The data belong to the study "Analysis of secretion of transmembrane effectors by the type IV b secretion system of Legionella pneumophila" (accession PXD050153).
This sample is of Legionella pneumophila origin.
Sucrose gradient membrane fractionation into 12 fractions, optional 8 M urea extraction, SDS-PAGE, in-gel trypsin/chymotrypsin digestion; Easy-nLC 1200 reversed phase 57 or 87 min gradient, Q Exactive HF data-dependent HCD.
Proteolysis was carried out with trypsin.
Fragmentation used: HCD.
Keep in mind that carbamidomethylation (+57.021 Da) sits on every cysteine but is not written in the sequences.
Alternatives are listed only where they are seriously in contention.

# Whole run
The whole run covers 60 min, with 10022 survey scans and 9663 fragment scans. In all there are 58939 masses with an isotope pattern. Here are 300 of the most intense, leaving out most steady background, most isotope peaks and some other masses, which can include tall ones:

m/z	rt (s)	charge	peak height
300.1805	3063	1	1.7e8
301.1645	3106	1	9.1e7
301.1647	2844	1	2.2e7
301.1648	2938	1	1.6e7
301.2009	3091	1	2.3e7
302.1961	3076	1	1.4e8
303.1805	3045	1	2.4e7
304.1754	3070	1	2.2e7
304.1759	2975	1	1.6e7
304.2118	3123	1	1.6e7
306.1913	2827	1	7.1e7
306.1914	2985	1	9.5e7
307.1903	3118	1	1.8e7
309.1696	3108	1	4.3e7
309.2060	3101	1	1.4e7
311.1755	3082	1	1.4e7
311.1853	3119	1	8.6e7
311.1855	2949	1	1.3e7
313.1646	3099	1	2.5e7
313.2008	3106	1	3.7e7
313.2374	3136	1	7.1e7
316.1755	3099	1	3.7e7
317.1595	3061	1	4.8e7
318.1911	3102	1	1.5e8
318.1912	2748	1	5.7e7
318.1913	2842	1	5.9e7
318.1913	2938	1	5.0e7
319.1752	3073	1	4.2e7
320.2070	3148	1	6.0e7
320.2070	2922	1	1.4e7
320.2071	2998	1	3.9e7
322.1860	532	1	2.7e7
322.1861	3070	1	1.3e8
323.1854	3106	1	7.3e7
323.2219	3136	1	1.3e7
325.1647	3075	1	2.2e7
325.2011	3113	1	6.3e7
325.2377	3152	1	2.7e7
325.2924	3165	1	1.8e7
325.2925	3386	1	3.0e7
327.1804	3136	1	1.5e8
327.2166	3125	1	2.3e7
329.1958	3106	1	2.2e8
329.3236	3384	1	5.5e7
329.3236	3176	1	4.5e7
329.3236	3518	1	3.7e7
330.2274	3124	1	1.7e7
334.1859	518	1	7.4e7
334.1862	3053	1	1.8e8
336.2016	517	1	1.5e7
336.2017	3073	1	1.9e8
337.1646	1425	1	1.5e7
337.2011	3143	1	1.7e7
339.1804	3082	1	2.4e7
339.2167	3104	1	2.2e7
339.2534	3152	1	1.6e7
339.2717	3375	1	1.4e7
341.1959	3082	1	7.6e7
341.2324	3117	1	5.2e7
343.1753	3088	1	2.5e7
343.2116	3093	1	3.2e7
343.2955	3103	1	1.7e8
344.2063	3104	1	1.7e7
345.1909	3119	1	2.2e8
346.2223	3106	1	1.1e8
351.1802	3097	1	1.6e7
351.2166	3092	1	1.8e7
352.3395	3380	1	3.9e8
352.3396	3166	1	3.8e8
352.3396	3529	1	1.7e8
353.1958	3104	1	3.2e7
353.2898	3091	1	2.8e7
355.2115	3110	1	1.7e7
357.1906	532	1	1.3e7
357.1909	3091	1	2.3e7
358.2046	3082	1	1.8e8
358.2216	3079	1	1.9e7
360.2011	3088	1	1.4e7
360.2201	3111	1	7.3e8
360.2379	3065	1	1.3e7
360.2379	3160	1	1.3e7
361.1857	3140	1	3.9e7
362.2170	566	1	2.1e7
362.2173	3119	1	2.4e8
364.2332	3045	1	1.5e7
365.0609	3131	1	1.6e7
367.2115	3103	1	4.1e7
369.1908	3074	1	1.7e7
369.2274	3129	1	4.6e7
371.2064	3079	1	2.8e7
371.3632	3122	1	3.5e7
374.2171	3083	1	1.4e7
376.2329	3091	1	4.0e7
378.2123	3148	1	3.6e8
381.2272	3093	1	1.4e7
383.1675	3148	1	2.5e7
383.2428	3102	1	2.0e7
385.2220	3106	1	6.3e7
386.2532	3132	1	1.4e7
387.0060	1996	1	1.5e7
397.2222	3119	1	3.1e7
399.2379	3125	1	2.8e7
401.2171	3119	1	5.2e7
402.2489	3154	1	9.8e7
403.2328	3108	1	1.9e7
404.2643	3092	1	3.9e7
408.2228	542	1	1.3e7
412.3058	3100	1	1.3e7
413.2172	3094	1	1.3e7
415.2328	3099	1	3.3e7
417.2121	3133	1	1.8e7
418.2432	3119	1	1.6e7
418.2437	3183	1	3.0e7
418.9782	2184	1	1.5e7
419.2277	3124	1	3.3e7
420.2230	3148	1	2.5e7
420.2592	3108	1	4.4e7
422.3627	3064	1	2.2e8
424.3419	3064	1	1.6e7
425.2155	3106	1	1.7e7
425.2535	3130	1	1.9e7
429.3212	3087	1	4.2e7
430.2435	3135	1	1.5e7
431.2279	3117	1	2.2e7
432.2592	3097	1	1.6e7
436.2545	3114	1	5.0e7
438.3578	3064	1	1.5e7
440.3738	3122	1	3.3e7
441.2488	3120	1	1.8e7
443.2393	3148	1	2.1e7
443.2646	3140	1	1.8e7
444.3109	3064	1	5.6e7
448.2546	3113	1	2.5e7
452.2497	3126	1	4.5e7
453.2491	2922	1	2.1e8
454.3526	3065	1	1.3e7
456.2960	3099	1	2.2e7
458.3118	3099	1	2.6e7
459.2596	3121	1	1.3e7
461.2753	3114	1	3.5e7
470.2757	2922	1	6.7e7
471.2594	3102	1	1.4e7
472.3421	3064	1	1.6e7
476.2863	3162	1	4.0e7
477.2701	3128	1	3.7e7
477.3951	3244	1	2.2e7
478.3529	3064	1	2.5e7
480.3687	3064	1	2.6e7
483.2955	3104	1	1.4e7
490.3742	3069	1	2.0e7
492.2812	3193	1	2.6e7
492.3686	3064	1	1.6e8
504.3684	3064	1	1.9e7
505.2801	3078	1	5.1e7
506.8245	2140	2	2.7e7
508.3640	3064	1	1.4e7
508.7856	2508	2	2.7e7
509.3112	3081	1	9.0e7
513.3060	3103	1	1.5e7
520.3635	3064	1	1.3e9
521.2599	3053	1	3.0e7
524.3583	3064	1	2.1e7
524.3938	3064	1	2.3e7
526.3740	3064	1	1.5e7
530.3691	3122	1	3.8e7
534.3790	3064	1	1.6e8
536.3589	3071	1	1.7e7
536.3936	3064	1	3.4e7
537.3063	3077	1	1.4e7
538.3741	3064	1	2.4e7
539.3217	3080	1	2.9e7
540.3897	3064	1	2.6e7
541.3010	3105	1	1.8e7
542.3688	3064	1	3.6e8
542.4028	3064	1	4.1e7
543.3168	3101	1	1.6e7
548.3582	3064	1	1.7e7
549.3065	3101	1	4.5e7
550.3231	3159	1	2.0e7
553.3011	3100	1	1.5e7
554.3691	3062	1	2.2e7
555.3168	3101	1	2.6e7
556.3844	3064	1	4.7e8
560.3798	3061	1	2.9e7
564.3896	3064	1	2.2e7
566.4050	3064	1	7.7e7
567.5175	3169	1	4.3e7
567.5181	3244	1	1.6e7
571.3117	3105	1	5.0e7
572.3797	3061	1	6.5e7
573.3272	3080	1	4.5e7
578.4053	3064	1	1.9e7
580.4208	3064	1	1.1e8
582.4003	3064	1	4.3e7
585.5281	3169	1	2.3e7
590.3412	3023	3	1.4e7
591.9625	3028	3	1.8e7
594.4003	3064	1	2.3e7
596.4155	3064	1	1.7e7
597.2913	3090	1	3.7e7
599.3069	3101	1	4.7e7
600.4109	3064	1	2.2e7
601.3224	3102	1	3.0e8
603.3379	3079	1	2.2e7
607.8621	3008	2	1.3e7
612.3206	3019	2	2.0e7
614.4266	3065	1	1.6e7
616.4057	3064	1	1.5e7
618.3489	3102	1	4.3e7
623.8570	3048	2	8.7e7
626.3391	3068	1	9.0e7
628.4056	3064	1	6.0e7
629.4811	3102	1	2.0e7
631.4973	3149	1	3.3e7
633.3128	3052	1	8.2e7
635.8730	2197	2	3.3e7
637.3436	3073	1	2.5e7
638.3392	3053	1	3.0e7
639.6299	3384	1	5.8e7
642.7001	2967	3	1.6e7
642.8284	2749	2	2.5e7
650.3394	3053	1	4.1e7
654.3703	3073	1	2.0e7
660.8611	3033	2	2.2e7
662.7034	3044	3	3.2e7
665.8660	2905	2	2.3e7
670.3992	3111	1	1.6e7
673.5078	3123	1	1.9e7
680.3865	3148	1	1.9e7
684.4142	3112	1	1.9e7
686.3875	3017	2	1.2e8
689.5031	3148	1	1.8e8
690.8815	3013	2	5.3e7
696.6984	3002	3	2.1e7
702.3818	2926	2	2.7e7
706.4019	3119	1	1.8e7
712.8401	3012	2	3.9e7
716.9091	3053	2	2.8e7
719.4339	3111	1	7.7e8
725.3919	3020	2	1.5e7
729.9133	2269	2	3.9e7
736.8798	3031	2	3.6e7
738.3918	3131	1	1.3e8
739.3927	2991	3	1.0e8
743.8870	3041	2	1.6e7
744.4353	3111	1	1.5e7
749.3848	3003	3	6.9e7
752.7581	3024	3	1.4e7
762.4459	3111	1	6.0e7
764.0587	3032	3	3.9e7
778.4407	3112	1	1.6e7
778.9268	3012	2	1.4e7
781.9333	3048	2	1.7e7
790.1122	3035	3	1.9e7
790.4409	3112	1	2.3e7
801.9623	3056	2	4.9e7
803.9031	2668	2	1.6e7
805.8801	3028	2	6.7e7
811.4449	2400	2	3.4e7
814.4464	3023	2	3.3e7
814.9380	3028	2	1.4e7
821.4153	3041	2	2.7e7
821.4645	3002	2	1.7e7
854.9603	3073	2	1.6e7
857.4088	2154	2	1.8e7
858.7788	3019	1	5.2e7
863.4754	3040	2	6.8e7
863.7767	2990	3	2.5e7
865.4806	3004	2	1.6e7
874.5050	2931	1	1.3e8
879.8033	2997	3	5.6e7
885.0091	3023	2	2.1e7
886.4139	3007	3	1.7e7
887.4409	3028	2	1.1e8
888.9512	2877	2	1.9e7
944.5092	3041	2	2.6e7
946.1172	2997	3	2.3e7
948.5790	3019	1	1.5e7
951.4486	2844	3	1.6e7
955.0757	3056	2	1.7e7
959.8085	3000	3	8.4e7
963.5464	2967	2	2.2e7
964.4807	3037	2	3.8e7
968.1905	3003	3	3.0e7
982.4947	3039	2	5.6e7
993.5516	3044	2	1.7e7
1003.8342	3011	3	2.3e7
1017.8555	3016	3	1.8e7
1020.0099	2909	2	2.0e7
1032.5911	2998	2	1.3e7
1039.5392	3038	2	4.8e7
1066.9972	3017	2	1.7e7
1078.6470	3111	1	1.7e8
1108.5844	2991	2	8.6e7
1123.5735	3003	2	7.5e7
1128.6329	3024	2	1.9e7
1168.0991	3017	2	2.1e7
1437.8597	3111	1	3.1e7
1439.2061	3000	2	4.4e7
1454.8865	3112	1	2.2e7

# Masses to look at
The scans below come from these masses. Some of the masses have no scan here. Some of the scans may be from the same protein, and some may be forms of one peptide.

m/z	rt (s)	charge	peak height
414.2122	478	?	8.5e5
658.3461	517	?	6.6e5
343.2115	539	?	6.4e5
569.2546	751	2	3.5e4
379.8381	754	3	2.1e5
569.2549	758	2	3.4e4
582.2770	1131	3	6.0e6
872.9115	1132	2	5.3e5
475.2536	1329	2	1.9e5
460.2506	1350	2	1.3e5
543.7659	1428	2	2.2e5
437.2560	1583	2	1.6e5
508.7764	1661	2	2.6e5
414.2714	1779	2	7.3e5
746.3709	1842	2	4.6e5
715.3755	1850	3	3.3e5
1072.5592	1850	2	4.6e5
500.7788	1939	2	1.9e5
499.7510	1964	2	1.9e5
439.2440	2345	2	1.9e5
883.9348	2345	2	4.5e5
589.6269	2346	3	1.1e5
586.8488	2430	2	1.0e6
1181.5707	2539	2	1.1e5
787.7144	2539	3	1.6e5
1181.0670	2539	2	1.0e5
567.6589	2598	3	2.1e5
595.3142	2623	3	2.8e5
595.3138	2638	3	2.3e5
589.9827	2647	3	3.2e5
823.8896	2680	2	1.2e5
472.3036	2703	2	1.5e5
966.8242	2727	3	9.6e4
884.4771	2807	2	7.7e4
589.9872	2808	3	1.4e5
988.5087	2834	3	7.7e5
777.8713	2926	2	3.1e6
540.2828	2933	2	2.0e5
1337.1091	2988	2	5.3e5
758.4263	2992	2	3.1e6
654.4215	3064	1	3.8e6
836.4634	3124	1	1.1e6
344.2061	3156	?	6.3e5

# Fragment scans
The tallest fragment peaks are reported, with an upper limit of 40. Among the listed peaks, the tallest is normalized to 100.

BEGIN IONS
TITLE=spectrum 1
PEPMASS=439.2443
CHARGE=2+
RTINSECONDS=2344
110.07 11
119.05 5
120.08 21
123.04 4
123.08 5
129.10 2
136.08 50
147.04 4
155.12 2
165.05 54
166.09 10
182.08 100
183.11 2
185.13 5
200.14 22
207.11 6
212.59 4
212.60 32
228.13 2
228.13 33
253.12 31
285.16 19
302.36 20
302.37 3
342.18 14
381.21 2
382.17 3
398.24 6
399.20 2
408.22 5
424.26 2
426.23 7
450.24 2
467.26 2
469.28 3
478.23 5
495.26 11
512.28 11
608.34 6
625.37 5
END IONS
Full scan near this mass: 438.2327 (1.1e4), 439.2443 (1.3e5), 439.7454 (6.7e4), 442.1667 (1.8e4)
ID: NINIGIAY (confidence 98%)
Assigned peaks:
182.08 y1
253.12 y2
228.13 b2
342.18 b3
512.28 b5
625.37 b6
495.26 b5-NH3
608.34 b6-NH3
200.14 a2
185.13 internal IA
285.16 internal NIG
398.24 internal INIG
136.08 imm Y

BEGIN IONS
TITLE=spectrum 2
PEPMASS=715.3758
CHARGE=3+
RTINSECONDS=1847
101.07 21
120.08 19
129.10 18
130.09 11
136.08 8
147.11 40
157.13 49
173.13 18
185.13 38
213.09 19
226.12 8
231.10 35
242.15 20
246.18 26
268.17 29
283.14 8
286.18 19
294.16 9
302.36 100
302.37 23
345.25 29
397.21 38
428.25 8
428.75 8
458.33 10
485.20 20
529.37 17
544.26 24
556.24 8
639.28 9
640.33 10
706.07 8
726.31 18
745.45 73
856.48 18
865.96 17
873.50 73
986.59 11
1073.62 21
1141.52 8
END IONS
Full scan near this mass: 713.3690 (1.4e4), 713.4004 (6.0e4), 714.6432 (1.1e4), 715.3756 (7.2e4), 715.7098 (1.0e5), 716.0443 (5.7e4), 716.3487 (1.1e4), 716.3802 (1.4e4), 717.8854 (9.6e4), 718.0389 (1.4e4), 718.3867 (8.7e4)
ID: ALTEPGAGSDATSIQSEAIVVK (confidence 99%)
Assigned peaks:
147.11 y1
246.18 y2
345.25 y3
173.13 y3++
458.33 y4
529.37 y5
745.45 y7
873.50 y8
986.59 y9
1073.62 y10
185.13 b2
286.18 b3
640.33 b7
129.10 y1-H2O
130.09 y1-NH3
856.48 y8-NH3
428.25 y8-H2O++
268.17 b3-H2O
397.21 b4-H2O
157.13 a2
213.09 internal TE-H2O
226.12 internal PGA
231.10 internal TE
242.15 internal IQ
485.20 internal PGAGSD
101.07 imm Q
428.75 y8-H2O++ isotope

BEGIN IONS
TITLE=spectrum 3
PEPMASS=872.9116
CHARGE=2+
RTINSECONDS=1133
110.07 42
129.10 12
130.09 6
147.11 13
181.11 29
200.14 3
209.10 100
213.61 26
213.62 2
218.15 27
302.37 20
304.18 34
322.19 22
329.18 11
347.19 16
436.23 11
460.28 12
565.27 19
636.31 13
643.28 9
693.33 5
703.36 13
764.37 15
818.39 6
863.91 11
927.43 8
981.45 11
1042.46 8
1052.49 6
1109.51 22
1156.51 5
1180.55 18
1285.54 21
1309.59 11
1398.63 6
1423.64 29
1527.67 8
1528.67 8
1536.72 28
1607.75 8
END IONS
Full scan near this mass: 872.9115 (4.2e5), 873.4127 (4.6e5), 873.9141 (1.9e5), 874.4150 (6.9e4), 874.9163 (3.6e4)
ID: HAINEAGAYDNEIEAK (confidence 99%)
Assigned peaks:
147.11 y1
218.15 y2
347.19 y3
460.28 y4
703.36 y6
818.39 y7
981.45 y8
1052.49 y9
1109.51 y10
1180.55 y11
1309.59 y12
1423.64 y13
1536.72 y14
1607.75 y15
209.10 b2
322.19 b3
436.23 b4
565.27 b5
636.31 b6
693.33 b7
764.37 b8
927.43 b9
1042.46 b10
1156.51 b11
1285.54 b12
643.28 b12++
1398.63 b13
1527.67 b14
129.10 y1-H2O
130.09 y1-NH3
200.14 y2-H2O
329.18 y3-H2O
304.18 b3-H2O
181.11 a2
863.91 prec-H2O++
110.07 imm H
1528.67 b14 isotope

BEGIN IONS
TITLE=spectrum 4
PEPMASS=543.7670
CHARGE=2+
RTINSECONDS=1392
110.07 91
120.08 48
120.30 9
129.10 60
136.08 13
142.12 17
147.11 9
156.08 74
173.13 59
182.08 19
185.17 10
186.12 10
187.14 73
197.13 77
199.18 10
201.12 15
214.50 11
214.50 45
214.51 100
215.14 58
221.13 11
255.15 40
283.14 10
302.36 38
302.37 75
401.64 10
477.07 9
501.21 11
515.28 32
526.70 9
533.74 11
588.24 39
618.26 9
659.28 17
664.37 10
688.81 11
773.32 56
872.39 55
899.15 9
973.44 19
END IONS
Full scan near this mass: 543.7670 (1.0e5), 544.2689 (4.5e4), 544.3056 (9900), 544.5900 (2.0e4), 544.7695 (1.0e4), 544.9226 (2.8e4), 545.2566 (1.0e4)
ID: ITVNASMDVH (confidence 99%)
Assigned peaks:
156.08 y1
255.15 y2
501.21 y4
588.24 y5
659.28 y6
773.32 y7
872.39 y8
973.44 y9
215.14 b2
197.13 b2-H2O
187.14 a2
173.13 internal TV-CO
201.12 internal TV
110.07 imm H

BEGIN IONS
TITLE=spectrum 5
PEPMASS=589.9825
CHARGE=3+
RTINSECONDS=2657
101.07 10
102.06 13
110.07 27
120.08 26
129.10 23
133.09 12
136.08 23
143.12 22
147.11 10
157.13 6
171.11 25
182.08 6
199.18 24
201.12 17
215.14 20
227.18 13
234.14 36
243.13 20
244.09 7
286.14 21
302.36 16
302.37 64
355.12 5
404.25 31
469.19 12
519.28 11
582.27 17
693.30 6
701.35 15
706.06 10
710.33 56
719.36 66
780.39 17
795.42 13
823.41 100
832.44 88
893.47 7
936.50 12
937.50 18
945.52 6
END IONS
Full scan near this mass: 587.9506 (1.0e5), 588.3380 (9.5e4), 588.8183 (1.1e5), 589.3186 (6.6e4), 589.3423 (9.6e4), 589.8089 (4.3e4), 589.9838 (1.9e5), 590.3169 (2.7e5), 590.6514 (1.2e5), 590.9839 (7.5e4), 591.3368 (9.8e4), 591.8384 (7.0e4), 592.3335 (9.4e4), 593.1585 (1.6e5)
ID: MEHALQLIIEADGLSK (confidence 99%)
Assigned peaks:
147.11 y1
234.14 y2
404.25 y4
519.28 y5
719.36 y7
832.44 y8
945.52 y9
469.19 b4
582.27 b5
710.33 b6
823.41 b7
936.50 b8
129.10 y1-H2O
701.35 y7-H2O
693.30 b6-NH3
795.42 a7
143.12 internal GL-CO
171.11 internal GL
199.18 internal LI-CO
201.12 internal LS
215.14 internal IE-CO
227.18 internal LI
243.13 internal IE
244.09 internal ADG
286.14 internal DGL
101.07 imm Q
102.06 imm E
110.07 imm H

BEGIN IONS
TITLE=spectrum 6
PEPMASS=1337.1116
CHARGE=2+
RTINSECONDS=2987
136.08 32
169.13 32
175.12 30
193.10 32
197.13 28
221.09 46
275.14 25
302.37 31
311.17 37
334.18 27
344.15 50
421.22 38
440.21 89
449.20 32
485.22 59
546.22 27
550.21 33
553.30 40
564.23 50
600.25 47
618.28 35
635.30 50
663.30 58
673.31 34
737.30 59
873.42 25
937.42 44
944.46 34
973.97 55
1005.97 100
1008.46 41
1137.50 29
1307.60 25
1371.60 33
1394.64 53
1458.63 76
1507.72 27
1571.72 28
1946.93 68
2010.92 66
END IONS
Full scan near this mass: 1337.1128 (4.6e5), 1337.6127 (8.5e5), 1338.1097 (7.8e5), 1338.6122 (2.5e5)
ID: GYLDDVPVNEISSFEASLHDYM[+15.9949]R (confidence 99%)
Assigned peaks:
175.12 y1
485.22 y3
600.25 y4
737.30 y5
937.42 y7
1008.46 y8
1137.50 y9
1371.60 y11
1458.63 y12
1571.72 y13
2010.92 y17
1005.97 y17++
221.09 b2
334.18 b3
449.20 b4
564.23 b5
663.30 b6
421.22 y3-CH4SO
673.31 y5-CH4SO
873.42 y7-CH4SO
944.46 y8-CH4SO
1307.60 y11-CH4SO
1394.64 y12-CH4SO
1507.72 y13-CH4SO
1946.93 y17-CH4SO
973.97 y17-CH4SO++
546.22 b5-H2O
193.10 a2
635.30 a6
169.13 internal VP-CO
197.13 internal VP
311.17 internal PVN
344.15 internal LDD
440.21 internal PVNE
553.30 internal PVNEI
136.08 imm Y

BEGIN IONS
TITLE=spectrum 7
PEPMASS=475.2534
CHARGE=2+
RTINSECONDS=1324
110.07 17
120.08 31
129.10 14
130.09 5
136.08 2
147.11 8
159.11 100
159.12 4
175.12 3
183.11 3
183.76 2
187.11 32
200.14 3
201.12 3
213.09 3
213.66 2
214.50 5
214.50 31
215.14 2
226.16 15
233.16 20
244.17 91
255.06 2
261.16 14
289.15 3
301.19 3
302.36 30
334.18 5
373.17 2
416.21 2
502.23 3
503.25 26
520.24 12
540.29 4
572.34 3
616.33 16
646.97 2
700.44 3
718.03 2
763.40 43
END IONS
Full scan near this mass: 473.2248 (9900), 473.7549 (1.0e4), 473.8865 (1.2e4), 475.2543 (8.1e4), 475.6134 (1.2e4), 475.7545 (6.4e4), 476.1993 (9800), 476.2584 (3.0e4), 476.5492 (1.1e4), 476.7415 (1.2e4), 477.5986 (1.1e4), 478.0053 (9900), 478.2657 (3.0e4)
ID: SVFLSGDPK (confidence 99%)
Assigned peaks:
147.11 y1
244.17 y2
416.21 y4
503.25 y5
616.33 y6
763.40 y7
187.11 b2
334.18 b3
129.10 y1-H2O
130.09 y1-NH3
226.16 y2-H2O
159.11 a2
183.11 internal LS-H2O
201.12 internal LS
213.09 internal DP
233.16 internal FL-CO
261.16 internal FL
373.17 internal LSGD
120.08 imm F

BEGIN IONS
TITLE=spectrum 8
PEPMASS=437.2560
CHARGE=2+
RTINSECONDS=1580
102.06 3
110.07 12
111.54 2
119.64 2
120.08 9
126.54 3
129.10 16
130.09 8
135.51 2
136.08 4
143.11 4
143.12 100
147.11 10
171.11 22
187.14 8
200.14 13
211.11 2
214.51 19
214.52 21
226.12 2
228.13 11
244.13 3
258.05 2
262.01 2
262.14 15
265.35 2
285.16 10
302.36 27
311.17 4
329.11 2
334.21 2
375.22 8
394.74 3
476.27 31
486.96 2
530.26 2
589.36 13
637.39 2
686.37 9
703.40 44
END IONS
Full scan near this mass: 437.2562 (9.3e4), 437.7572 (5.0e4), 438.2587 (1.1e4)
ID: GLNITLDK (confidence 99%)
Assigned peaks:
147.11 y1
262.14 y2
375.22 y3
476.27 y4
589.36 y5
703.40 y6
171.11 b2
285.16 b3
129.10 y1-H2O
130.09 y1-NH3
244.13 y2-H2O
686.37 y6-NH3
143.12 a2
200.14 internal LN-CO
228.13 internal LN

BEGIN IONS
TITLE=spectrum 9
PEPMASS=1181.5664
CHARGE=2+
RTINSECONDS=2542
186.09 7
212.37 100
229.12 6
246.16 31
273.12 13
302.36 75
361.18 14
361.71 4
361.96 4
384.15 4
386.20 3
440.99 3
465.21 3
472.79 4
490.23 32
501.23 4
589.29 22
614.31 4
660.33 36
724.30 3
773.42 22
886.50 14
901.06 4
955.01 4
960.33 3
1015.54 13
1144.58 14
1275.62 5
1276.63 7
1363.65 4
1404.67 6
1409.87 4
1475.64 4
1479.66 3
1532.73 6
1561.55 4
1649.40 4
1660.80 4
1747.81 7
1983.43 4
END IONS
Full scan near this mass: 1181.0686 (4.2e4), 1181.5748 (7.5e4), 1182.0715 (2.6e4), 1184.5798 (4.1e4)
ID: VESGQLSQQEMEELLAVEDAR selected as M+1 (confidence 90%)
Assigned peaks:
246.16 y2
361.18 y3
490.23 y4
589.29 y5
660.33 y6
773.42 y7
886.50 y8
1015.54 y9
1144.58 y10
1275.62 y11
1404.67 y12
1532.73 y13
1660.80 y14
1747.81 y15
229.12 b2
501.23 b5
614.31 b6
1475.64 b13
186.09 internal GQ
273.12 internal SGQ
386.20 internal SGQL
1276.63 y11 isotope

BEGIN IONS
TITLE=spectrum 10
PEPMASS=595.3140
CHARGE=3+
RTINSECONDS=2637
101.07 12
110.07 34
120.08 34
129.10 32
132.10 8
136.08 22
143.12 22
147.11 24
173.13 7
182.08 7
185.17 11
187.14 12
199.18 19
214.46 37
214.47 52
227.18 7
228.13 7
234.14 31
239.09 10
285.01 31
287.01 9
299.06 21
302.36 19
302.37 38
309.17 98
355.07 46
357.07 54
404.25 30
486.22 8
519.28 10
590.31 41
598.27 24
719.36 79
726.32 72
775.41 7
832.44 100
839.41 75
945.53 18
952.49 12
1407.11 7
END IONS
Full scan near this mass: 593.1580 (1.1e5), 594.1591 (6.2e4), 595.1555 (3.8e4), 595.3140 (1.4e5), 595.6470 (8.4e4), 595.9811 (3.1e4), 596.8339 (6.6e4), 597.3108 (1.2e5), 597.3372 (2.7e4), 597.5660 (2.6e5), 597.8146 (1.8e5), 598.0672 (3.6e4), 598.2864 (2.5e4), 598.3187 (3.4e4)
Relative to scan 5, this peptide measures about 15.99 Da heavier. Recurring here: that scan's y1, y2, y4, y5, y7, y8 and y9. Moved by the same mass: scan 5's b5 to 598.27, b6 to 726.32, b7 to 839.41, b8 to 952.49.
ID: M[+15.9949]EHALQLIIEADGLSK (confidence 98%)
Assigned peaks:
147.11 y1
234.14 y2
404.25 y4
519.28 y5
590.31 y6
719.36 y7
832.44 y8
945.53 y9
598.27 b5
726.32 b6
839.41 b7
952.49 b8
129.10 y1-H2O
775.41 b7-CH4SO
199.18 internal LI-CO
227.18 internal LI
101.07 imm Q
110.07 imm H

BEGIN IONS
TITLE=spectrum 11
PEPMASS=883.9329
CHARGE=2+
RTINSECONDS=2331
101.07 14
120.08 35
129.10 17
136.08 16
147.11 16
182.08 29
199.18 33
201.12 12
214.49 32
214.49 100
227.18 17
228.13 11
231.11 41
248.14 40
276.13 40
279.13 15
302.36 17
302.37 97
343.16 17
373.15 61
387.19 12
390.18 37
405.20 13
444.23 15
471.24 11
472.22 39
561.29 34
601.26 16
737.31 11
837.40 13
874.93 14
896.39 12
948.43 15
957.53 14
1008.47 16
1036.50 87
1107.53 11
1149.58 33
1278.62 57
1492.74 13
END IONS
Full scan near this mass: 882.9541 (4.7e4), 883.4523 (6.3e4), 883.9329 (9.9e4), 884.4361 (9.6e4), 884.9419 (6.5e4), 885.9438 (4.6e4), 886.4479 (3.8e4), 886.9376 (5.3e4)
ID: QFNVEIAQFEGVEEK (confidence 99%)
Assigned peaks:
147.11 y1
405.20 y3
561.29 y5
837.40 y7
1036.50 y9
1149.58 y10
1278.62 y11
276.13 b2
390.18 b3
129.10 y1-H2O
387.19 y3-H2O
948.43 y8-NH3
373.15 b3-NH3
471.24 b4-H2O
472.22 b4-NH3
601.26 b5-NH3
101.07 a1
248.14 a2
874.93 prec-H2O++
343.16 internal NVE
120.08 imm F

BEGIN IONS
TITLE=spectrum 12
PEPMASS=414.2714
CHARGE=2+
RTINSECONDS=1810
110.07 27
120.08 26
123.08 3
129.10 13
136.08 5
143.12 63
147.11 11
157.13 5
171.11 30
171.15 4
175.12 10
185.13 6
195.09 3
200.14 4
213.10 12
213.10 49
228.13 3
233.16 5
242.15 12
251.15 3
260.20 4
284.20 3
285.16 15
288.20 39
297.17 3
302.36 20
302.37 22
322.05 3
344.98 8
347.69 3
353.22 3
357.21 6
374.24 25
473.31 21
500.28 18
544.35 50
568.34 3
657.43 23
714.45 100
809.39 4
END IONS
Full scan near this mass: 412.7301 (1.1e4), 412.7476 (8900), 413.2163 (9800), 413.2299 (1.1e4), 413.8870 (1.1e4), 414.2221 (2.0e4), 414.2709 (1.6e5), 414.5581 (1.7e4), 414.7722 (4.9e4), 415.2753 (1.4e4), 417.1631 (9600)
ID: IGLAVNLK (confidence 99%)
Assigned peaks:
147.11 y1
260.20 y2
374.24 y3
473.31 y4
544.35 y5
657.43 y6
714.45 y7
171.11 b2
284.20 b3
568.34 b6
129.10 y1-H2O
357.21 y3-NH3
143.12 a2
157.13 internal LA-CO
185.13 internal LA
200.14 internal NL-CO
228.13 internal NL
242.15 internal GLA
285.16 internal AVN

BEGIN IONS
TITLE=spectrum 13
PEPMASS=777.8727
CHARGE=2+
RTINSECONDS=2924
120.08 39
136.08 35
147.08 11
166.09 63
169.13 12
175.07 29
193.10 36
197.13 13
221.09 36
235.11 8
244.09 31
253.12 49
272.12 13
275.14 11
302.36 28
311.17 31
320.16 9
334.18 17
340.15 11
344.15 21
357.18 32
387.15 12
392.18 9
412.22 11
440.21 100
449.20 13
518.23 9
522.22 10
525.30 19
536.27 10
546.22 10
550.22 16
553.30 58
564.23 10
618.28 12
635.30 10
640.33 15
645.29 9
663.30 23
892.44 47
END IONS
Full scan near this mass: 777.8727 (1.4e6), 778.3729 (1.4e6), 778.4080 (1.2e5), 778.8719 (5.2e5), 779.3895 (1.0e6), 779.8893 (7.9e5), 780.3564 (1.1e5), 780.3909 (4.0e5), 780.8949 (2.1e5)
Against scan 6, the neutral mass is about 1118.48 Da lighter. Recurring here: that scan's b2, b3, b4, b5 and b6. Moved by the same mass: that scan's y11 to 253.12 (y2 here), y12 to 340.15 (y3 here), y17 to 892.44 (y8 here).
ID: GYLDDVPVNEISSF (confidence 99%)
Assigned peaks:
166.09 y1
253.12 y2
340.15 y3
892.44 y8
221.09 b2
334.18 b3
449.20 b4
564.23 b5
663.30 b6
235.11 y2-H2O
546.22 b5-H2O
645.29 b6-H2O
193.10 a2
635.30 a6
147.08 internal SS-CO
169.13 internal VP-CO
175.07 internal SS
197.13 internal VP
244.09 internal NE
311.17 internal PVN
344.15 internal LDD
357.18 internal NEI
392.18 internal YLD
440.21 internal PVNE
553.30 internal PVNEI
640.33 internal PVNEIS
120.08 imm F
136.08 imm Y

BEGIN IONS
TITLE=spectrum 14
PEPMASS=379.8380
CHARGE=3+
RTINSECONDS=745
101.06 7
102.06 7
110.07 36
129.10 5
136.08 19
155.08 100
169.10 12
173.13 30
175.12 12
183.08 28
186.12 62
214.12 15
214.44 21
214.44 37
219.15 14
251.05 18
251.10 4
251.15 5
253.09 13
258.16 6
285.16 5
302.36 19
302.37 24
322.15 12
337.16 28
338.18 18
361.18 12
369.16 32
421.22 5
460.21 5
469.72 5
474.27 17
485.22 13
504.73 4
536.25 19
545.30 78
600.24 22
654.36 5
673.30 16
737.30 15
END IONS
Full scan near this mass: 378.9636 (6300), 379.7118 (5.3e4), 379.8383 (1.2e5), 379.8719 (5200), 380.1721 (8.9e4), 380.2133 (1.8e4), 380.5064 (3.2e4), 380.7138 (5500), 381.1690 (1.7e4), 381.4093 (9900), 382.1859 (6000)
Relative to scan 6, this peptide measures about 1535.72 Da lighter. Recurring here: that scan's y1, y3, y4 and y5.
ID: EASLHDYM[+15.9949]R (confidence 99%)
Assigned peaks:
175.12 y1
322.15 y2
485.22 y3
600.24 y4
737.30 y5
369.16 y5++
504.73 y8++
258.16 y2-CH4SO
421.22 y3-CH4SO
536.25 y4-CH4SO
673.30 y5-CH4SO
337.16 y5-CH4SO++
460.21 y7-H2O++
183.08 b2-H2O
102.06 a1
338.18 internal SLH
110.07 imm H
136.08 imm Y

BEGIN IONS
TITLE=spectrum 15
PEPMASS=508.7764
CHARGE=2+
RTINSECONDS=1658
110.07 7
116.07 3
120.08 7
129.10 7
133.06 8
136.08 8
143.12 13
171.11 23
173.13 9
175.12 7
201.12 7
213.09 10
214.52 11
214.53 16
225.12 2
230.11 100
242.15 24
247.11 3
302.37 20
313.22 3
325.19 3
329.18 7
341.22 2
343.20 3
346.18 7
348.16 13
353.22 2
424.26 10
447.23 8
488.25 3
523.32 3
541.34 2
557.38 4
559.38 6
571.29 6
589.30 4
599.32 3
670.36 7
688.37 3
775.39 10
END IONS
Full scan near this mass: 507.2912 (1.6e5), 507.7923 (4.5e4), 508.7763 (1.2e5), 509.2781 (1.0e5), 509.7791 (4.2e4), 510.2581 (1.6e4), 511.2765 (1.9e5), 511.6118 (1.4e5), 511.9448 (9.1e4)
ID: VAAVTVM[+15.9949]VPN (confidence 99%)
Assigned peaks:
133.06 y1
230.11 y2
329.18 y3
775.39 y7
171.11 b2
242.15 b3
341.22 b4
541.34 b6
688.37 b7
213.09 y2-NH3
424.26 b5-H2O
523.32 b6-H2O
670.36 b7-H2O
143.12 a2
313.22 a4
173.13 internal VT-CO
201.12 internal VT
247.11 internal VM[+15.9949]
343.20 internal AAVT
346.18 internal VM[+15.9949]V
348.16 internal TVM[+15.9949]
447.23 internal VTVM[+15.9949]

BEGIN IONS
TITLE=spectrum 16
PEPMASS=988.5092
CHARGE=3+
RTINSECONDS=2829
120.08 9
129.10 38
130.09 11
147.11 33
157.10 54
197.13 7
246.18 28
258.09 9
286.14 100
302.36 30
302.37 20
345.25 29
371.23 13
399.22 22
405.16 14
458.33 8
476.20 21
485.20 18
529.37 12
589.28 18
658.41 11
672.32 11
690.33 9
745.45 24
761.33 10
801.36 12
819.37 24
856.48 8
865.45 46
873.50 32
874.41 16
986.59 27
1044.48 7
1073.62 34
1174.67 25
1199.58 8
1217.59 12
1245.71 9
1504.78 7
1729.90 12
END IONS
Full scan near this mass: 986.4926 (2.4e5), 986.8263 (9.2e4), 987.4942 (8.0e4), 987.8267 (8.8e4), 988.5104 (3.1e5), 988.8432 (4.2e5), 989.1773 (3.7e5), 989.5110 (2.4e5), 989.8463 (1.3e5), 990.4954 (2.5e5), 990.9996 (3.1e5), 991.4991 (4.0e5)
ID: GVEIPCFALTEPGAGSDATSIQSEAIVLK selected as M+3 (confidence 60%)
Assigned peaks:
147.11 y1
157.10 b2
286.14 b3
399.22 b4
874.41 b8
1217.59 b11
130.09 y1-NH3
371.23 y7-H2O++
1199.58 b11-H2O
129.10 a2
405.16 internal PCF
476.20 internal PCFA
485.20 internal PGAGSD
589.28 internal PCFAL
690.33 internal PCFALT
120.08 imm F

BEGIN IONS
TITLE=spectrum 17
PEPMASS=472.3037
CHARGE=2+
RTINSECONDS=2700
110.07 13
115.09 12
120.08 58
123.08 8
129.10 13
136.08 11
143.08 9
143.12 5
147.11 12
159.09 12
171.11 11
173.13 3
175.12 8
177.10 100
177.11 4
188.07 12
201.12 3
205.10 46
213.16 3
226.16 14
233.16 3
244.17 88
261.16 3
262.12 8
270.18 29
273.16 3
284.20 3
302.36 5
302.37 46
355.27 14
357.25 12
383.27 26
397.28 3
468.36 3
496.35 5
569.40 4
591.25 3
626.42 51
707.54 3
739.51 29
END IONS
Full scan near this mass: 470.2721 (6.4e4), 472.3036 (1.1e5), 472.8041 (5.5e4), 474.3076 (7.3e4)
ID: GFLGLVIPK (confidence 99%)
Assigned peaks:
147.11 y1
244.17 y2
357.25 y3
569.40 y5
626.42 y6
739.51 y7
205.10 b2
129.10 y1-H2O
226.16 y2-H2O
177.10 a2
143.12 internal LG-CO
171.11 internal LG
213.16 internal LV
233.16 internal FL-CO
261.16 internal FL
270.18 internal GLV
284.20 internal LGL
383.27 internal LGLV
120.08 imm F

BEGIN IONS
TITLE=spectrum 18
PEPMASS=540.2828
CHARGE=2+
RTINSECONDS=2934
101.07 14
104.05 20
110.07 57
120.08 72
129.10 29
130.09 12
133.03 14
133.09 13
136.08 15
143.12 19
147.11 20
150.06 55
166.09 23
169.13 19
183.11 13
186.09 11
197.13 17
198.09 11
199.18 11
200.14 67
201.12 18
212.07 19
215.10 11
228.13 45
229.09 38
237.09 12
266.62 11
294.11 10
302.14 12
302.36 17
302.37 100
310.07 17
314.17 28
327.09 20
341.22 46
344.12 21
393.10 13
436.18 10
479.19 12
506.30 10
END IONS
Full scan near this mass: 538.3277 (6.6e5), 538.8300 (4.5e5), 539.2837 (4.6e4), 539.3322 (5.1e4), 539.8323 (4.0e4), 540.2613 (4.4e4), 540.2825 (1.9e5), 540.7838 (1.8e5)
ID: NLLIFGQGSM (confidence 99%)
Assigned peaks:
150.06 y1
237.09 y2
294.11 y3
479.19 y5
228.13 b2
341.22 b3
200.14 a2
101.07 imm Q
104.05 imm M
120.08 imm F

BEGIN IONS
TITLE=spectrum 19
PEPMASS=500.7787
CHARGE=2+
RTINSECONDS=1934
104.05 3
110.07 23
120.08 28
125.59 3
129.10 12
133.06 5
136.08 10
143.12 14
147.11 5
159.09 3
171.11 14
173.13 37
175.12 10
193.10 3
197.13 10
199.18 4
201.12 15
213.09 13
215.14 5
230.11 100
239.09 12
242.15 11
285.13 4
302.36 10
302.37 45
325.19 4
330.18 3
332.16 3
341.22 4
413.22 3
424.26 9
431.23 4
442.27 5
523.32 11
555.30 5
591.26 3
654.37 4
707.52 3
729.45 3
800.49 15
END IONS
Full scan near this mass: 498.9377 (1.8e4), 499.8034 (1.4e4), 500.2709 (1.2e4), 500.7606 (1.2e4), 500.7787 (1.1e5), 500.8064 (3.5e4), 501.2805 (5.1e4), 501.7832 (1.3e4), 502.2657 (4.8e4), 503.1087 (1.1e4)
Relative to scan 15, the neutral mass is about 16.00 Da lighter. Shared peaks include that scan's b2, b3, b4, y1 and y2.
ID: VAAVTVMVPN (confidence 99%)
Assigned peaks:
133.06 y1
230.11 y2
171.11 b2
242.15 b3
341.22 b4
442.27 b5
213.09 y2-NH3
424.26 b5-H2O
523.32 b6-H2O
654.37 b7-H2O
143.12 a2
173.13 internal VT-CO
197.13 internal VP
201.12 internal VT
330.18 internal VMV
332.16 internal TVM
431.23 internal VTVM
104.05 imm M

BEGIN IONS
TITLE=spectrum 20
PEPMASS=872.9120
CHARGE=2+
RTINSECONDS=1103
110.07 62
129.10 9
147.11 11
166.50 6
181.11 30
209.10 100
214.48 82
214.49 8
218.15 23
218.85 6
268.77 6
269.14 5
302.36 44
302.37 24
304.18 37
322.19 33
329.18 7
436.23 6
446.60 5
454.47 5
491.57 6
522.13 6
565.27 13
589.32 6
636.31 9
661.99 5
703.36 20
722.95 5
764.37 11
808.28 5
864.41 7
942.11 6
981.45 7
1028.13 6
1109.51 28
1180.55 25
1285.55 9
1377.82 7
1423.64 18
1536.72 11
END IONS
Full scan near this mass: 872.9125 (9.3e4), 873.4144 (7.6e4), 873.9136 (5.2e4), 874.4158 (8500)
The same precursor as scan 3. Recurring here: that scan's y1, y2, y6, y8, y10, y11, y13 and y14.
ID: HAINEAGAYDNEIEAK (confidence 99%)
Assigned peaks:
147.11 y1
218.15 y2
589.32 y5
703.36 y6
981.45 y8
1109.51 y10
1180.55 y11
1423.64 y13
1536.72 y14
209.10 b2
322.19 b3
436.23 b4
565.27 b5
636.31 b6
764.37 b8
1285.55 b12
129.10 y1-H2O
329.18 y3-H2O
304.18 b3-H2O
181.11 a2
864.41 prec-NH3++
110.07 imm H

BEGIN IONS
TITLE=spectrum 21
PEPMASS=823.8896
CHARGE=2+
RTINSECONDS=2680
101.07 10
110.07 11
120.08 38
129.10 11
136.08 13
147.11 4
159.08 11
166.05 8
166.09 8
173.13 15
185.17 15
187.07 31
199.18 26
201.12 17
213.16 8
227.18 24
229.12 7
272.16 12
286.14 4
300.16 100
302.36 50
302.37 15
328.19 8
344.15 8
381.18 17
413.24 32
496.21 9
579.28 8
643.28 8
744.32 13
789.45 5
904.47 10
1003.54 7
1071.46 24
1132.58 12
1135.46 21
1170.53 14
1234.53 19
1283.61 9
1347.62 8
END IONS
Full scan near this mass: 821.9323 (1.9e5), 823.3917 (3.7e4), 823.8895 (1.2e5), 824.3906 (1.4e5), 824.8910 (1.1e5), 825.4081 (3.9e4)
ID: DAILVDEFTFDSM[+15.9949]K (confidence 99%)
Assigned peaks:
147.11 y1
381.18 y3
496.21 y4
643.28 y5
744.32 y6
1135.46 y9
1234.53 y10
1347.62 y11
187.07 b2
300.16 b3
413.24 b4
129.10 y1-H2O
579.28 y5-CH4SO
1071.46 y9-CH4SO
1170.53 y10-CH4SO
1283.61 y11-CH4SO
159.08 a2
272.16 a3
185.17 internal LV-CO
199.18 internal IL-CO
213.16 internal LV
227.18 internal IL
328.19 internal LVD
344.15 internal VDE
120.08 imm F

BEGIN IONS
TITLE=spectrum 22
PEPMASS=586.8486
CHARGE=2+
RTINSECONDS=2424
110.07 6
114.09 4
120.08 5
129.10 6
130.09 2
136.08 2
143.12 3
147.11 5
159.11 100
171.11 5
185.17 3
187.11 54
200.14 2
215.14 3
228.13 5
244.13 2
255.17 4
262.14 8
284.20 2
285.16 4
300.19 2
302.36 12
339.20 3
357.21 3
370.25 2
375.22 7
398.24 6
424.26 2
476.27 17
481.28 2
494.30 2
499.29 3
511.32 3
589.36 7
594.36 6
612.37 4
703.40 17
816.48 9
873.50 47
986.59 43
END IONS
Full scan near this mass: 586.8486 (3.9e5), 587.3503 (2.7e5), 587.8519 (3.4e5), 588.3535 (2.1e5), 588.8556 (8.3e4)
Relative to scan 8, this peptide measures about 299.19 Da heavier. Shared peaks include that scan's y1, y2, y3, y4, y5 and y6.
ID: SVLGLNITLDK (confidence 99%)
Assigned peaks:
147.11 y1
262.14 y2
375.22 y3
476.27 y4
589.36 y5
703.40 y6
816.48 y7
873.50 y8
986.59 y9
187.11 b2
300.19 b3
357.21 b4
129.10 y1-H2O
130.09 y1-NH3
244.13 y2-H2O
339.20 b4-H2O
159.11 a2
143.12 internal LG-CO
171.11 internal LG
200.14 internal LN-CO
215.14 internal IT
228.13 internal LN
284.20 internal LGL
285.16 internal GLN
398.24 internal LGLN

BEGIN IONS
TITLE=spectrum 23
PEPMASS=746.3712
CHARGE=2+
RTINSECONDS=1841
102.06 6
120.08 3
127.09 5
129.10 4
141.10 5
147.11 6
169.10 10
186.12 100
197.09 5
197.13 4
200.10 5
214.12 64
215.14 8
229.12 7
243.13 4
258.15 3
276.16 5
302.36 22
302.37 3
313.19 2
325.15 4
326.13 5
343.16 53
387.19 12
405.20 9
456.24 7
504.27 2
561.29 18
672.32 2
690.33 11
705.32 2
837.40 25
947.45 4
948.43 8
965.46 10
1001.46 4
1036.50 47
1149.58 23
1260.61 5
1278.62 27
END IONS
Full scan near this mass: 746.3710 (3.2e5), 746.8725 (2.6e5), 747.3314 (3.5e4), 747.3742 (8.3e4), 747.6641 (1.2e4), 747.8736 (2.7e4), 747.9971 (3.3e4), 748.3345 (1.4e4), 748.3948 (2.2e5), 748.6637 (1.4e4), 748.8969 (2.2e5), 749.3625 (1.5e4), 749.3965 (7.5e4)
Against scan 11, this peptide measures about 275.12 Da lighter. The peaks in common include scan 11's y1, y3, y5, y7, y9, y10 and y11.
ID: NVEIAQFEGVEEK (confidence 99%)
Assigned peaks:
147.11 y1
276.16 y2
405.20 y3
504.27 y4
561.29 y5
690.33 y6
837.40 y7
965.46 y8
1036.50 y9
1149.58 y10
1278.62 y11
214.12 b2
343.16 b3
456.24 b4
129.10 y1-H2O
258.15 y2-H2O
387.19 y3-H2O
672.32 y6-H2O
947.45 y8-H2O
948.43 y8-NH3
1260.61 y11-H2O
197.09 b2-NH3
325.15 b3-H2O
326.13 b3-NH3
186.12 a2
200.10 internal AQ
215.14 internal EI-CO
229.12 internal VE
243.13 internal EI
313.19 internal IAQ
102.06 imm E
120.08 imm F

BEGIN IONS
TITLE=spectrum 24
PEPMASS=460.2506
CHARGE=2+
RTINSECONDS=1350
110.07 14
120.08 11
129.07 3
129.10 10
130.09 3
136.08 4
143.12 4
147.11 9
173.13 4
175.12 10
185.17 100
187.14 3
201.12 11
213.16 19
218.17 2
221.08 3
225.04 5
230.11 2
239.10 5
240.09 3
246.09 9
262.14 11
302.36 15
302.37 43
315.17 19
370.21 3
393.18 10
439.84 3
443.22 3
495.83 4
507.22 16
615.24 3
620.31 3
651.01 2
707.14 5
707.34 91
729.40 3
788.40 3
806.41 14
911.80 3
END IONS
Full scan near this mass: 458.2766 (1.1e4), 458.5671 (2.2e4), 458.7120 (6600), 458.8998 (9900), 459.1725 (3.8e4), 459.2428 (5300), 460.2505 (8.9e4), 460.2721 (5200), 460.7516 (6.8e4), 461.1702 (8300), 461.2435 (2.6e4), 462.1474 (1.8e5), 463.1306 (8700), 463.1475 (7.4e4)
ID: LVSINMDK (confidence 99%)
Assigned peaks:
147.11 y1
262.14 y2
393.18 y3
507.22 y4
620.31 y5
707.34 y6
806.41 y7
213.16 b2
129.10 y1-H2O
130.09 y1-NH3
788.40 y7-H2O
185.17 a2
173.13 internal SI-CO
201.12 internal SI
246.09 internal NM
315.17 internal SIN

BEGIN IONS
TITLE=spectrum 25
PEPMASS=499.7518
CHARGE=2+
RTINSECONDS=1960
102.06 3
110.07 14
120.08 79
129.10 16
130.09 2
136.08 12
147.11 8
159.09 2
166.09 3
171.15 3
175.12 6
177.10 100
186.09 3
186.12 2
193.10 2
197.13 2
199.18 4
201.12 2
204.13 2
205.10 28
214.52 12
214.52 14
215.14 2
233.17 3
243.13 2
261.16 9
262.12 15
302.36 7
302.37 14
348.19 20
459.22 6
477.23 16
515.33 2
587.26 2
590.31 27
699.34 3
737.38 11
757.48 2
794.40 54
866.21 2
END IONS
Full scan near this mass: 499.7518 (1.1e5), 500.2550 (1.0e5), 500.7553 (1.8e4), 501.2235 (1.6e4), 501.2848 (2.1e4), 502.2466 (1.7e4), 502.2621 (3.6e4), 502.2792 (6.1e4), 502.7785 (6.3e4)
ID: GFGFLESGGK (confidence 99%)
Assigned peaks:
147.11 y1
204.13 y2
261.16 y3
348.19 y4
477.23 y5
590.31 y6
737.38 y7
794.40 y8
205.10 b2
262.12 b3
129.10 y1-H2O
130.09 y1-NH3
186.12 y2-H2O
459.22 y5-H2O
177.10 a2
215.14 internal LE-CO
243.13 internal LE
102.06 imm E
120.08 imm F

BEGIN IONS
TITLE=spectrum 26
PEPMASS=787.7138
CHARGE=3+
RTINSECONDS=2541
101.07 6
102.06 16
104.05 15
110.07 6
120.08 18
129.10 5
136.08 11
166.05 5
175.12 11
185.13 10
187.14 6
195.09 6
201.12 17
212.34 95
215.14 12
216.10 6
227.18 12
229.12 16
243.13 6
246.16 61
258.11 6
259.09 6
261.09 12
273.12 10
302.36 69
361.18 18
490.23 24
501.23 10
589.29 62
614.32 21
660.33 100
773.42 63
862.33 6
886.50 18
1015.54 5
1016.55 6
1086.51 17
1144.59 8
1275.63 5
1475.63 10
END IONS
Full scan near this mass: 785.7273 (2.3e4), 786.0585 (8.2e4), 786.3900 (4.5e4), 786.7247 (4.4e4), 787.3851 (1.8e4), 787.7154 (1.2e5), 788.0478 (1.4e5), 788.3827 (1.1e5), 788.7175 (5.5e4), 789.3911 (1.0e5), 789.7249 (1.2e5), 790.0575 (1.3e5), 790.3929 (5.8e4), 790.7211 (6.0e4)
ID: VESGQLSQQEMEELLAVEDAR (confidence 99%)
Assigned peaks:
175.12 y1
246.16 y2
361.18 y3
490.23 y4
589.29 y5
660.33 y6
773.42 y7
886.50 y8
1015.54 y9
1144.59 y10
1275.63 y11
229.12 b2
501.23 b5
614.32 b6
1086.51 b10
1475.63 b13
201.12 a2
185.13 internal LA
215.14 internal EL-CO
216.10 internal SQ
227.18 internal LL
243.13 internal EL
258.11 internal QE
259.09 internal EE
261.09 internal EM
273.12 internal SGQ
101.07 imm Q
102.06 imm E
104.05 imm M
1016.55 y9 isotope

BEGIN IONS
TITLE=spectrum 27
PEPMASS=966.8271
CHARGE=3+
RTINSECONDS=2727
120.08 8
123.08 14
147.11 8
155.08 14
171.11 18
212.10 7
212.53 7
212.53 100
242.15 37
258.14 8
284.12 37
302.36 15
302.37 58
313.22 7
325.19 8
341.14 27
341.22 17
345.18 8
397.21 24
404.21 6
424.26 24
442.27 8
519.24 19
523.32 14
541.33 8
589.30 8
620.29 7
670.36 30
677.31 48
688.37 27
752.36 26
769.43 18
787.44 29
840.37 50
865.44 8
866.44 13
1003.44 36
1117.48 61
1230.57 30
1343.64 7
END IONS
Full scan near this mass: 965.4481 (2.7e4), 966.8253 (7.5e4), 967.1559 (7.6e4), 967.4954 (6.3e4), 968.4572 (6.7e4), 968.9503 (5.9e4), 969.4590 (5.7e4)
ID: VAAVTVM[+15.9949]VPNSLGPGELINYYGTEEQK selected as M+3 (confidence 85%)
Assigned peaks:
147.11 y1
404.21 y3
171.11 b2
242.15 b3
341.22 b4
442.27 b5
541.33 b6
688.37 b7
787.44 b8
258.14 y2-NH3
424.26 b5-H2O
523.32 b6-H2O
670.36 b7-H2O
769.43 b8-H2O
313.22 a4
212.10 internal GPG
284.12 internal PGE
325.19 internal LGPG
341.14 internal GPGE
397.21 internal PGEL

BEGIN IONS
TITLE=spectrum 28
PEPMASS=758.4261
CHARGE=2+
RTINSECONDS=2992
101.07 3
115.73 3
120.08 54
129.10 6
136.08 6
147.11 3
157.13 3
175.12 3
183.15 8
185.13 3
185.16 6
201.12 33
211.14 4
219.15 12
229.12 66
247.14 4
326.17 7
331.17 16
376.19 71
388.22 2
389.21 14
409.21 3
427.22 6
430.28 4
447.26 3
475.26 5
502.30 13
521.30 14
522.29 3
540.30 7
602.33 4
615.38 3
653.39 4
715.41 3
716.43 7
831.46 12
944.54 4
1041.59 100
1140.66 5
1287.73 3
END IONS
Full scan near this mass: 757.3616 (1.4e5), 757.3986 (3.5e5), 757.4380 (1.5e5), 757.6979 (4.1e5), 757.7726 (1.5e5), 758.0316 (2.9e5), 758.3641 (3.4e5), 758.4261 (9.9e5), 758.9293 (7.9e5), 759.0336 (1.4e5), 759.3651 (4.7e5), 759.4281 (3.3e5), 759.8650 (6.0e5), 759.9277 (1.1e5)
ID: DIFVPIDTIIGGQK (confidence 99%)
Assigned peaks:
147.11 y1
389.21 y4
502.30 y5
615.38 y6
716.43 y7
831.46 y8
944.54 y9
1041.59 y10
521.30 y10++
1140.66 y11
1287.73 y12
229.12 b2
376.19 b3
475.26 b4
129.10 y1-H2O
201.12 a2
447.26 a4
183.15 internal PI-CO
211.14 internal PI
219.15 internal FV-CO
247.14 internal FV
326.17 internal PID
427.22 internal PIDT
540.30 internal PIDTI
653.39 internal PIDTII
101.07 imm Q
120.08 imm F

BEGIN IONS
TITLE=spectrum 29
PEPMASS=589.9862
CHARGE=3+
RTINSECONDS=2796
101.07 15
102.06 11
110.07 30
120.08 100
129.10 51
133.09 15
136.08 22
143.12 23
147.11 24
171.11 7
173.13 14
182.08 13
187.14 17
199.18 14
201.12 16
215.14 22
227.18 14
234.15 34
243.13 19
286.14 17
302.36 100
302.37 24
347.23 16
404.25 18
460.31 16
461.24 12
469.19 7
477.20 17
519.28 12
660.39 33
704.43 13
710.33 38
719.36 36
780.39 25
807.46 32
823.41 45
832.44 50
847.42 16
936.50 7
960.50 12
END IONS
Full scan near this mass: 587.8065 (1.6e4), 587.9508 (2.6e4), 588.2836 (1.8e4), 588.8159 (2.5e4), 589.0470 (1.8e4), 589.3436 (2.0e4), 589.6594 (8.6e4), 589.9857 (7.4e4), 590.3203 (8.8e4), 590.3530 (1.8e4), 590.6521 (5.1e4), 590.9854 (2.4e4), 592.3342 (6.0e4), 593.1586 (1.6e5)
Same precursor as scan 5, but 2 min later. Shared peaks include that scan's b7, b8, y1, y2, y4, y5, y7 and y8.
ID: MEHALQLIIEADGLSK (confidence 90%)
Assigned peaks:
147.11 y1
234.15 y2
347.23 y3
404.25 y4
519.28 y5
719.36 y7
832.44 y8
469.19 b4
710.33 b6
823.41 b7
936.50 b8
129.10 y1-H2O
286.14 internal DGL
101.07 imm Q
102.06 imm E
110.07 imm H

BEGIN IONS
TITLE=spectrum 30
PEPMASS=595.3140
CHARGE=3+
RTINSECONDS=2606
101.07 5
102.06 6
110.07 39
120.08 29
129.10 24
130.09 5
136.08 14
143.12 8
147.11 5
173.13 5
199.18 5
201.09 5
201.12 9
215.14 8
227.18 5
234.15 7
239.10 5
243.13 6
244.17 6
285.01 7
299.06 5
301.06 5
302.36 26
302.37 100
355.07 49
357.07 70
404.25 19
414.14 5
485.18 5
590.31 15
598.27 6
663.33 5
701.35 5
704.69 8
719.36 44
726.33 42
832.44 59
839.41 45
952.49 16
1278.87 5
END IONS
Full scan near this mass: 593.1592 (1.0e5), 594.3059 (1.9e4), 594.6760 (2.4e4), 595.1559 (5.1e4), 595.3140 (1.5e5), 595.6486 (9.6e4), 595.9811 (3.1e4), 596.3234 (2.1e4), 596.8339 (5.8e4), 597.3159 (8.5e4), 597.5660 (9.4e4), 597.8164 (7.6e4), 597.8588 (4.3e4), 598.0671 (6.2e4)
The same precursor as scan 10. Shared peaks include that scan's b7, b8, y1, y2, y4, y6, y7 and y8.
ID: M[+15.9949]EHALQLIIEADGLSK (confidence 98%)
Assigned peaks:
147.11 y1
234.15 y2
404.25 y4
590.31 y6
719.36 y7
832.44 y8
414.14 b3
485.18 b4
598.27 b5
726.33 b6
839.41 b7
952.49 b8
129.10 y1-H2O
130.09 y1-NH3
701.35 y7-H2O
173.13 internal LS-CO
199.18 internal LI-CO
201.09 internal EA
201.12 internal LS
215.14 internal IE-CO
227.18 internal LI
243.13 internal IE
101.07 imm Q
102.06 imm E
110.07 imm H

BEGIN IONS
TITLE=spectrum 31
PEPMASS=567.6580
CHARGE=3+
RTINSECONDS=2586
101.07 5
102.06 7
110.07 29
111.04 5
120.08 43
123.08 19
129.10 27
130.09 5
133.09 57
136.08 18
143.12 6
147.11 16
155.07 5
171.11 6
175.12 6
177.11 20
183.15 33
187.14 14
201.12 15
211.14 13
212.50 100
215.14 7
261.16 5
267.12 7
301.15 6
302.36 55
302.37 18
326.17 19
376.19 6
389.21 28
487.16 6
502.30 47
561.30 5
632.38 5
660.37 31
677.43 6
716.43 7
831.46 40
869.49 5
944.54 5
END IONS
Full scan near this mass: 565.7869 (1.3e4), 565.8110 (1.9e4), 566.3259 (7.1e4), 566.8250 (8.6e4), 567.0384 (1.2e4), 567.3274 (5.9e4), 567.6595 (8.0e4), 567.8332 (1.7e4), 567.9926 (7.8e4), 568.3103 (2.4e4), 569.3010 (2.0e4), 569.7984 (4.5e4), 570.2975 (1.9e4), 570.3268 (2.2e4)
Compared with scan 28, this peptide measures about 185.11 Da heavier. Shared peaks include scan 28's y1, y4, y5, y7, y8 and y9. Shifted by that mass: that scan's b3 to 561.30 (b5 here), b4 to 660.37 (b6 here).
ID: GKDIFVPIDTIIGGQK (confidence 99%)
Assigned peaks:
147.11 y1
389.21 y4
502.30 y5
716.43 y7
831.46 y8
944.54 y9
301.15 b3
561.30 b5
660.37 b6
129.10 y1-H2O
130.09 y1-NH3
632.38 a6
326.17 internal PID
376.19 internal DIF
101.07 imm Q
120.08 imm F

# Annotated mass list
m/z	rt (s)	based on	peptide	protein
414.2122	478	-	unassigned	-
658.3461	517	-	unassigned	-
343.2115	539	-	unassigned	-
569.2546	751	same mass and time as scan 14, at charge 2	EASLHDYM[+15.9949]R	atpA2
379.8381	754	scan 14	EASLHDYM[+15.9949]R	atpA2
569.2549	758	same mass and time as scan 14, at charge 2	EASLHDYM[+15.9949]R	atpA2
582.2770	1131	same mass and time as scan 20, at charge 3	HAINEAGAYDNEIEAK	atpA2
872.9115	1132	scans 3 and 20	HAINEAGAYDNEIEAK	atpA2
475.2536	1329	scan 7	SVFLSGDPK	Acyl-coenzyme A dehydrogenase (A0AAN5T0Y3)
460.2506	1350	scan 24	LVSINMDK	Transglycosylase SLT domain-containing protein (A0AAN5T0W6)
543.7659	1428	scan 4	ITVNASMDVH	Acyl-coenzyme A dehydrogenase (A0AAN5T0Y3)
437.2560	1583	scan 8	GLNITLDK	Acyl-coenzyme A dehydrogenase (A0AAN5T0Y3)
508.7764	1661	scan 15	VAAVTVM[+15.9949]VPN	Acyl-coenzyme A dehydrogenase (A0AAN5T0Y3)
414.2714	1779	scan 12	IGLAVNLK	Acyl-coenzyme A dehydrogenase (A0AAN5T0Y3)
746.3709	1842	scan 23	NVEIAQFEGVEEK	Acyl-coenzyme A dehydrogenase (A0AAN5T0Y3)
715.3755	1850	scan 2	ALTEPGAGSDATSIQSEAIVVK	Acyl-coenzyme A dehydrogenase (A0AAN5T0Y3)
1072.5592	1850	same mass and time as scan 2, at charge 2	ALTEPGAGSDATSIQSEAIVVK	Acyl-coenzyme A dehydrogenase (A0AAN5T0Y3)
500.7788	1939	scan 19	VAAVTVMVPN	Acyl-coenzyme A dehydrogenase (A0AAN5T0Y3)
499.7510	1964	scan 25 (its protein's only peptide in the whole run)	GFGFLESGGK	Cold-shock protein (A0A0C9NRS6) (rests on one peptide)
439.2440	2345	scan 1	NINIGIAY	Transglycosylase SLT domain-containing protein (A0AAN5T0W6)
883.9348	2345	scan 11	QFNVEIAQFEGVEEK	Acyl-coenzyme A dehydrogenase (A0AAN5T0Y3)
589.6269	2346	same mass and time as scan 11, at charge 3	QFNVEIAQFEGVEEK	Acyl-coenzyme A dehydrogenase (A0AAN5T0Y3)
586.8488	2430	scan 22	SVLGLNITLDK	Acyl-coenzyme A dehydrogenase (A0AAN5T0Y3)
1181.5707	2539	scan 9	VESGQLSQQEMEELLAVEDAR selected as M+1	Acyl-coenzyme A dehydrogenase (A0AAN5T0Y3)
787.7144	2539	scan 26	VESGQLSQQEMEELLAVEDAR	Acyl-coenzyme A dehydrogenase (A0AAN5T0Y3)
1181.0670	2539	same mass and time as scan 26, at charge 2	VESGQLSQQEMEELLAVEDAR	Acyl-coenzyme A dehydrogenase (A0AAN5T0Y3)
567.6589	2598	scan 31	GKDIFVPIDTIIGGQK	Acyl-coenzyme A dehydrogenase (A0AAN5T0Y3)
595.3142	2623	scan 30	M[+15.9949]EHALQLIIEADGLSK	Acyl-coenzyme A dehydrogenase (A0AAN5T0Y3)
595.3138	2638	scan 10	M[+15.9949]EHALQLIIEADGLSK	Acyl-coenzyme A dehydrogenase (A0AAN5T0Y3)
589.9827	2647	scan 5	MEHALQLIIEADGLSK	Acyl-coenzyme A dehydrogenase (A0AAN5T0Y3)
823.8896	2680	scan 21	DAILVDEFTFDSM[+15.9949]K	Acyl-coenzyme A dehydrogenase (A0AAN5T0Y3)
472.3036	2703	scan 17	GFLGLVIPK	Acyl-coenzyme A dehydrogenase (A0AAN5T0Y3)
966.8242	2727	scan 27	VAAVTVM[+15.9949]VPNSLGPGELINYYGTEEQK selected as M+3	a variant or close relative of Acyl-coenzyme A dehydrogenase (A0AAN5T0Y3)
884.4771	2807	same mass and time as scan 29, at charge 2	MEHALQLIIEADGLSK	Acyl-coenzyme A dehydrogenase (A0AAN5T0Y3)
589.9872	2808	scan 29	MEHALQLIIEADGLSK	Acyl-coenzyme A dehydrogenase (A0AAN5T0Y3)
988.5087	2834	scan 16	GVEIPCFALTEPGAGSDATSIQSEAIVLK selected as M+3 (uncertain)	a variant or close relative of Acyl-coenzyme A dehydrogenase (A0AAN5T0Y3), if the peptide is right
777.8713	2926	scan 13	GYLDDVPVNEISSF	atpA2
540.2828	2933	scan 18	NLLIFGQGSM	Acyl-coenzyme A dehydrogenase (A0AAN5T0Y3)
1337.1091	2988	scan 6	GYLDDVPVNEISSFEASLHDYM[+15.9949]R	atpA2
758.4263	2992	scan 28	DIFVPIDTIIGGQK	Acyl-coenzyme A dehydrogenase (A0AAN5T0Y3)
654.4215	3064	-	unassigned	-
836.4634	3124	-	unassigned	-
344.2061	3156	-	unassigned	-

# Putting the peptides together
- Scans 1 and 24: 2 peptides of Transglycosylase SLT domain-containing protein (JBJ86_09060, A0AAN5T0W6). These scans cover residues 220-227 and 518-525 of its 606 residues.
- Scans 2, 4, 5, 7, 8, 9, 10, 11, 12, 15, 17, 18, 19, 21, 22, 23, 26, 27, 28, 29, 30 and 31: 17 peptides of Acyl-coenzyme A dehydrogenase (JBJ86_06495, A0AAN5T0Y3) or of its close relatives. Scan 16 may belong here too.
- Scans 3, 6, 13, 14 and 20: 4 peptides of ATP synthase subunit alpha 2 (atpA2, Q5ZR99). These scans cover residues 458-480 and 488-503 of its 517 residues.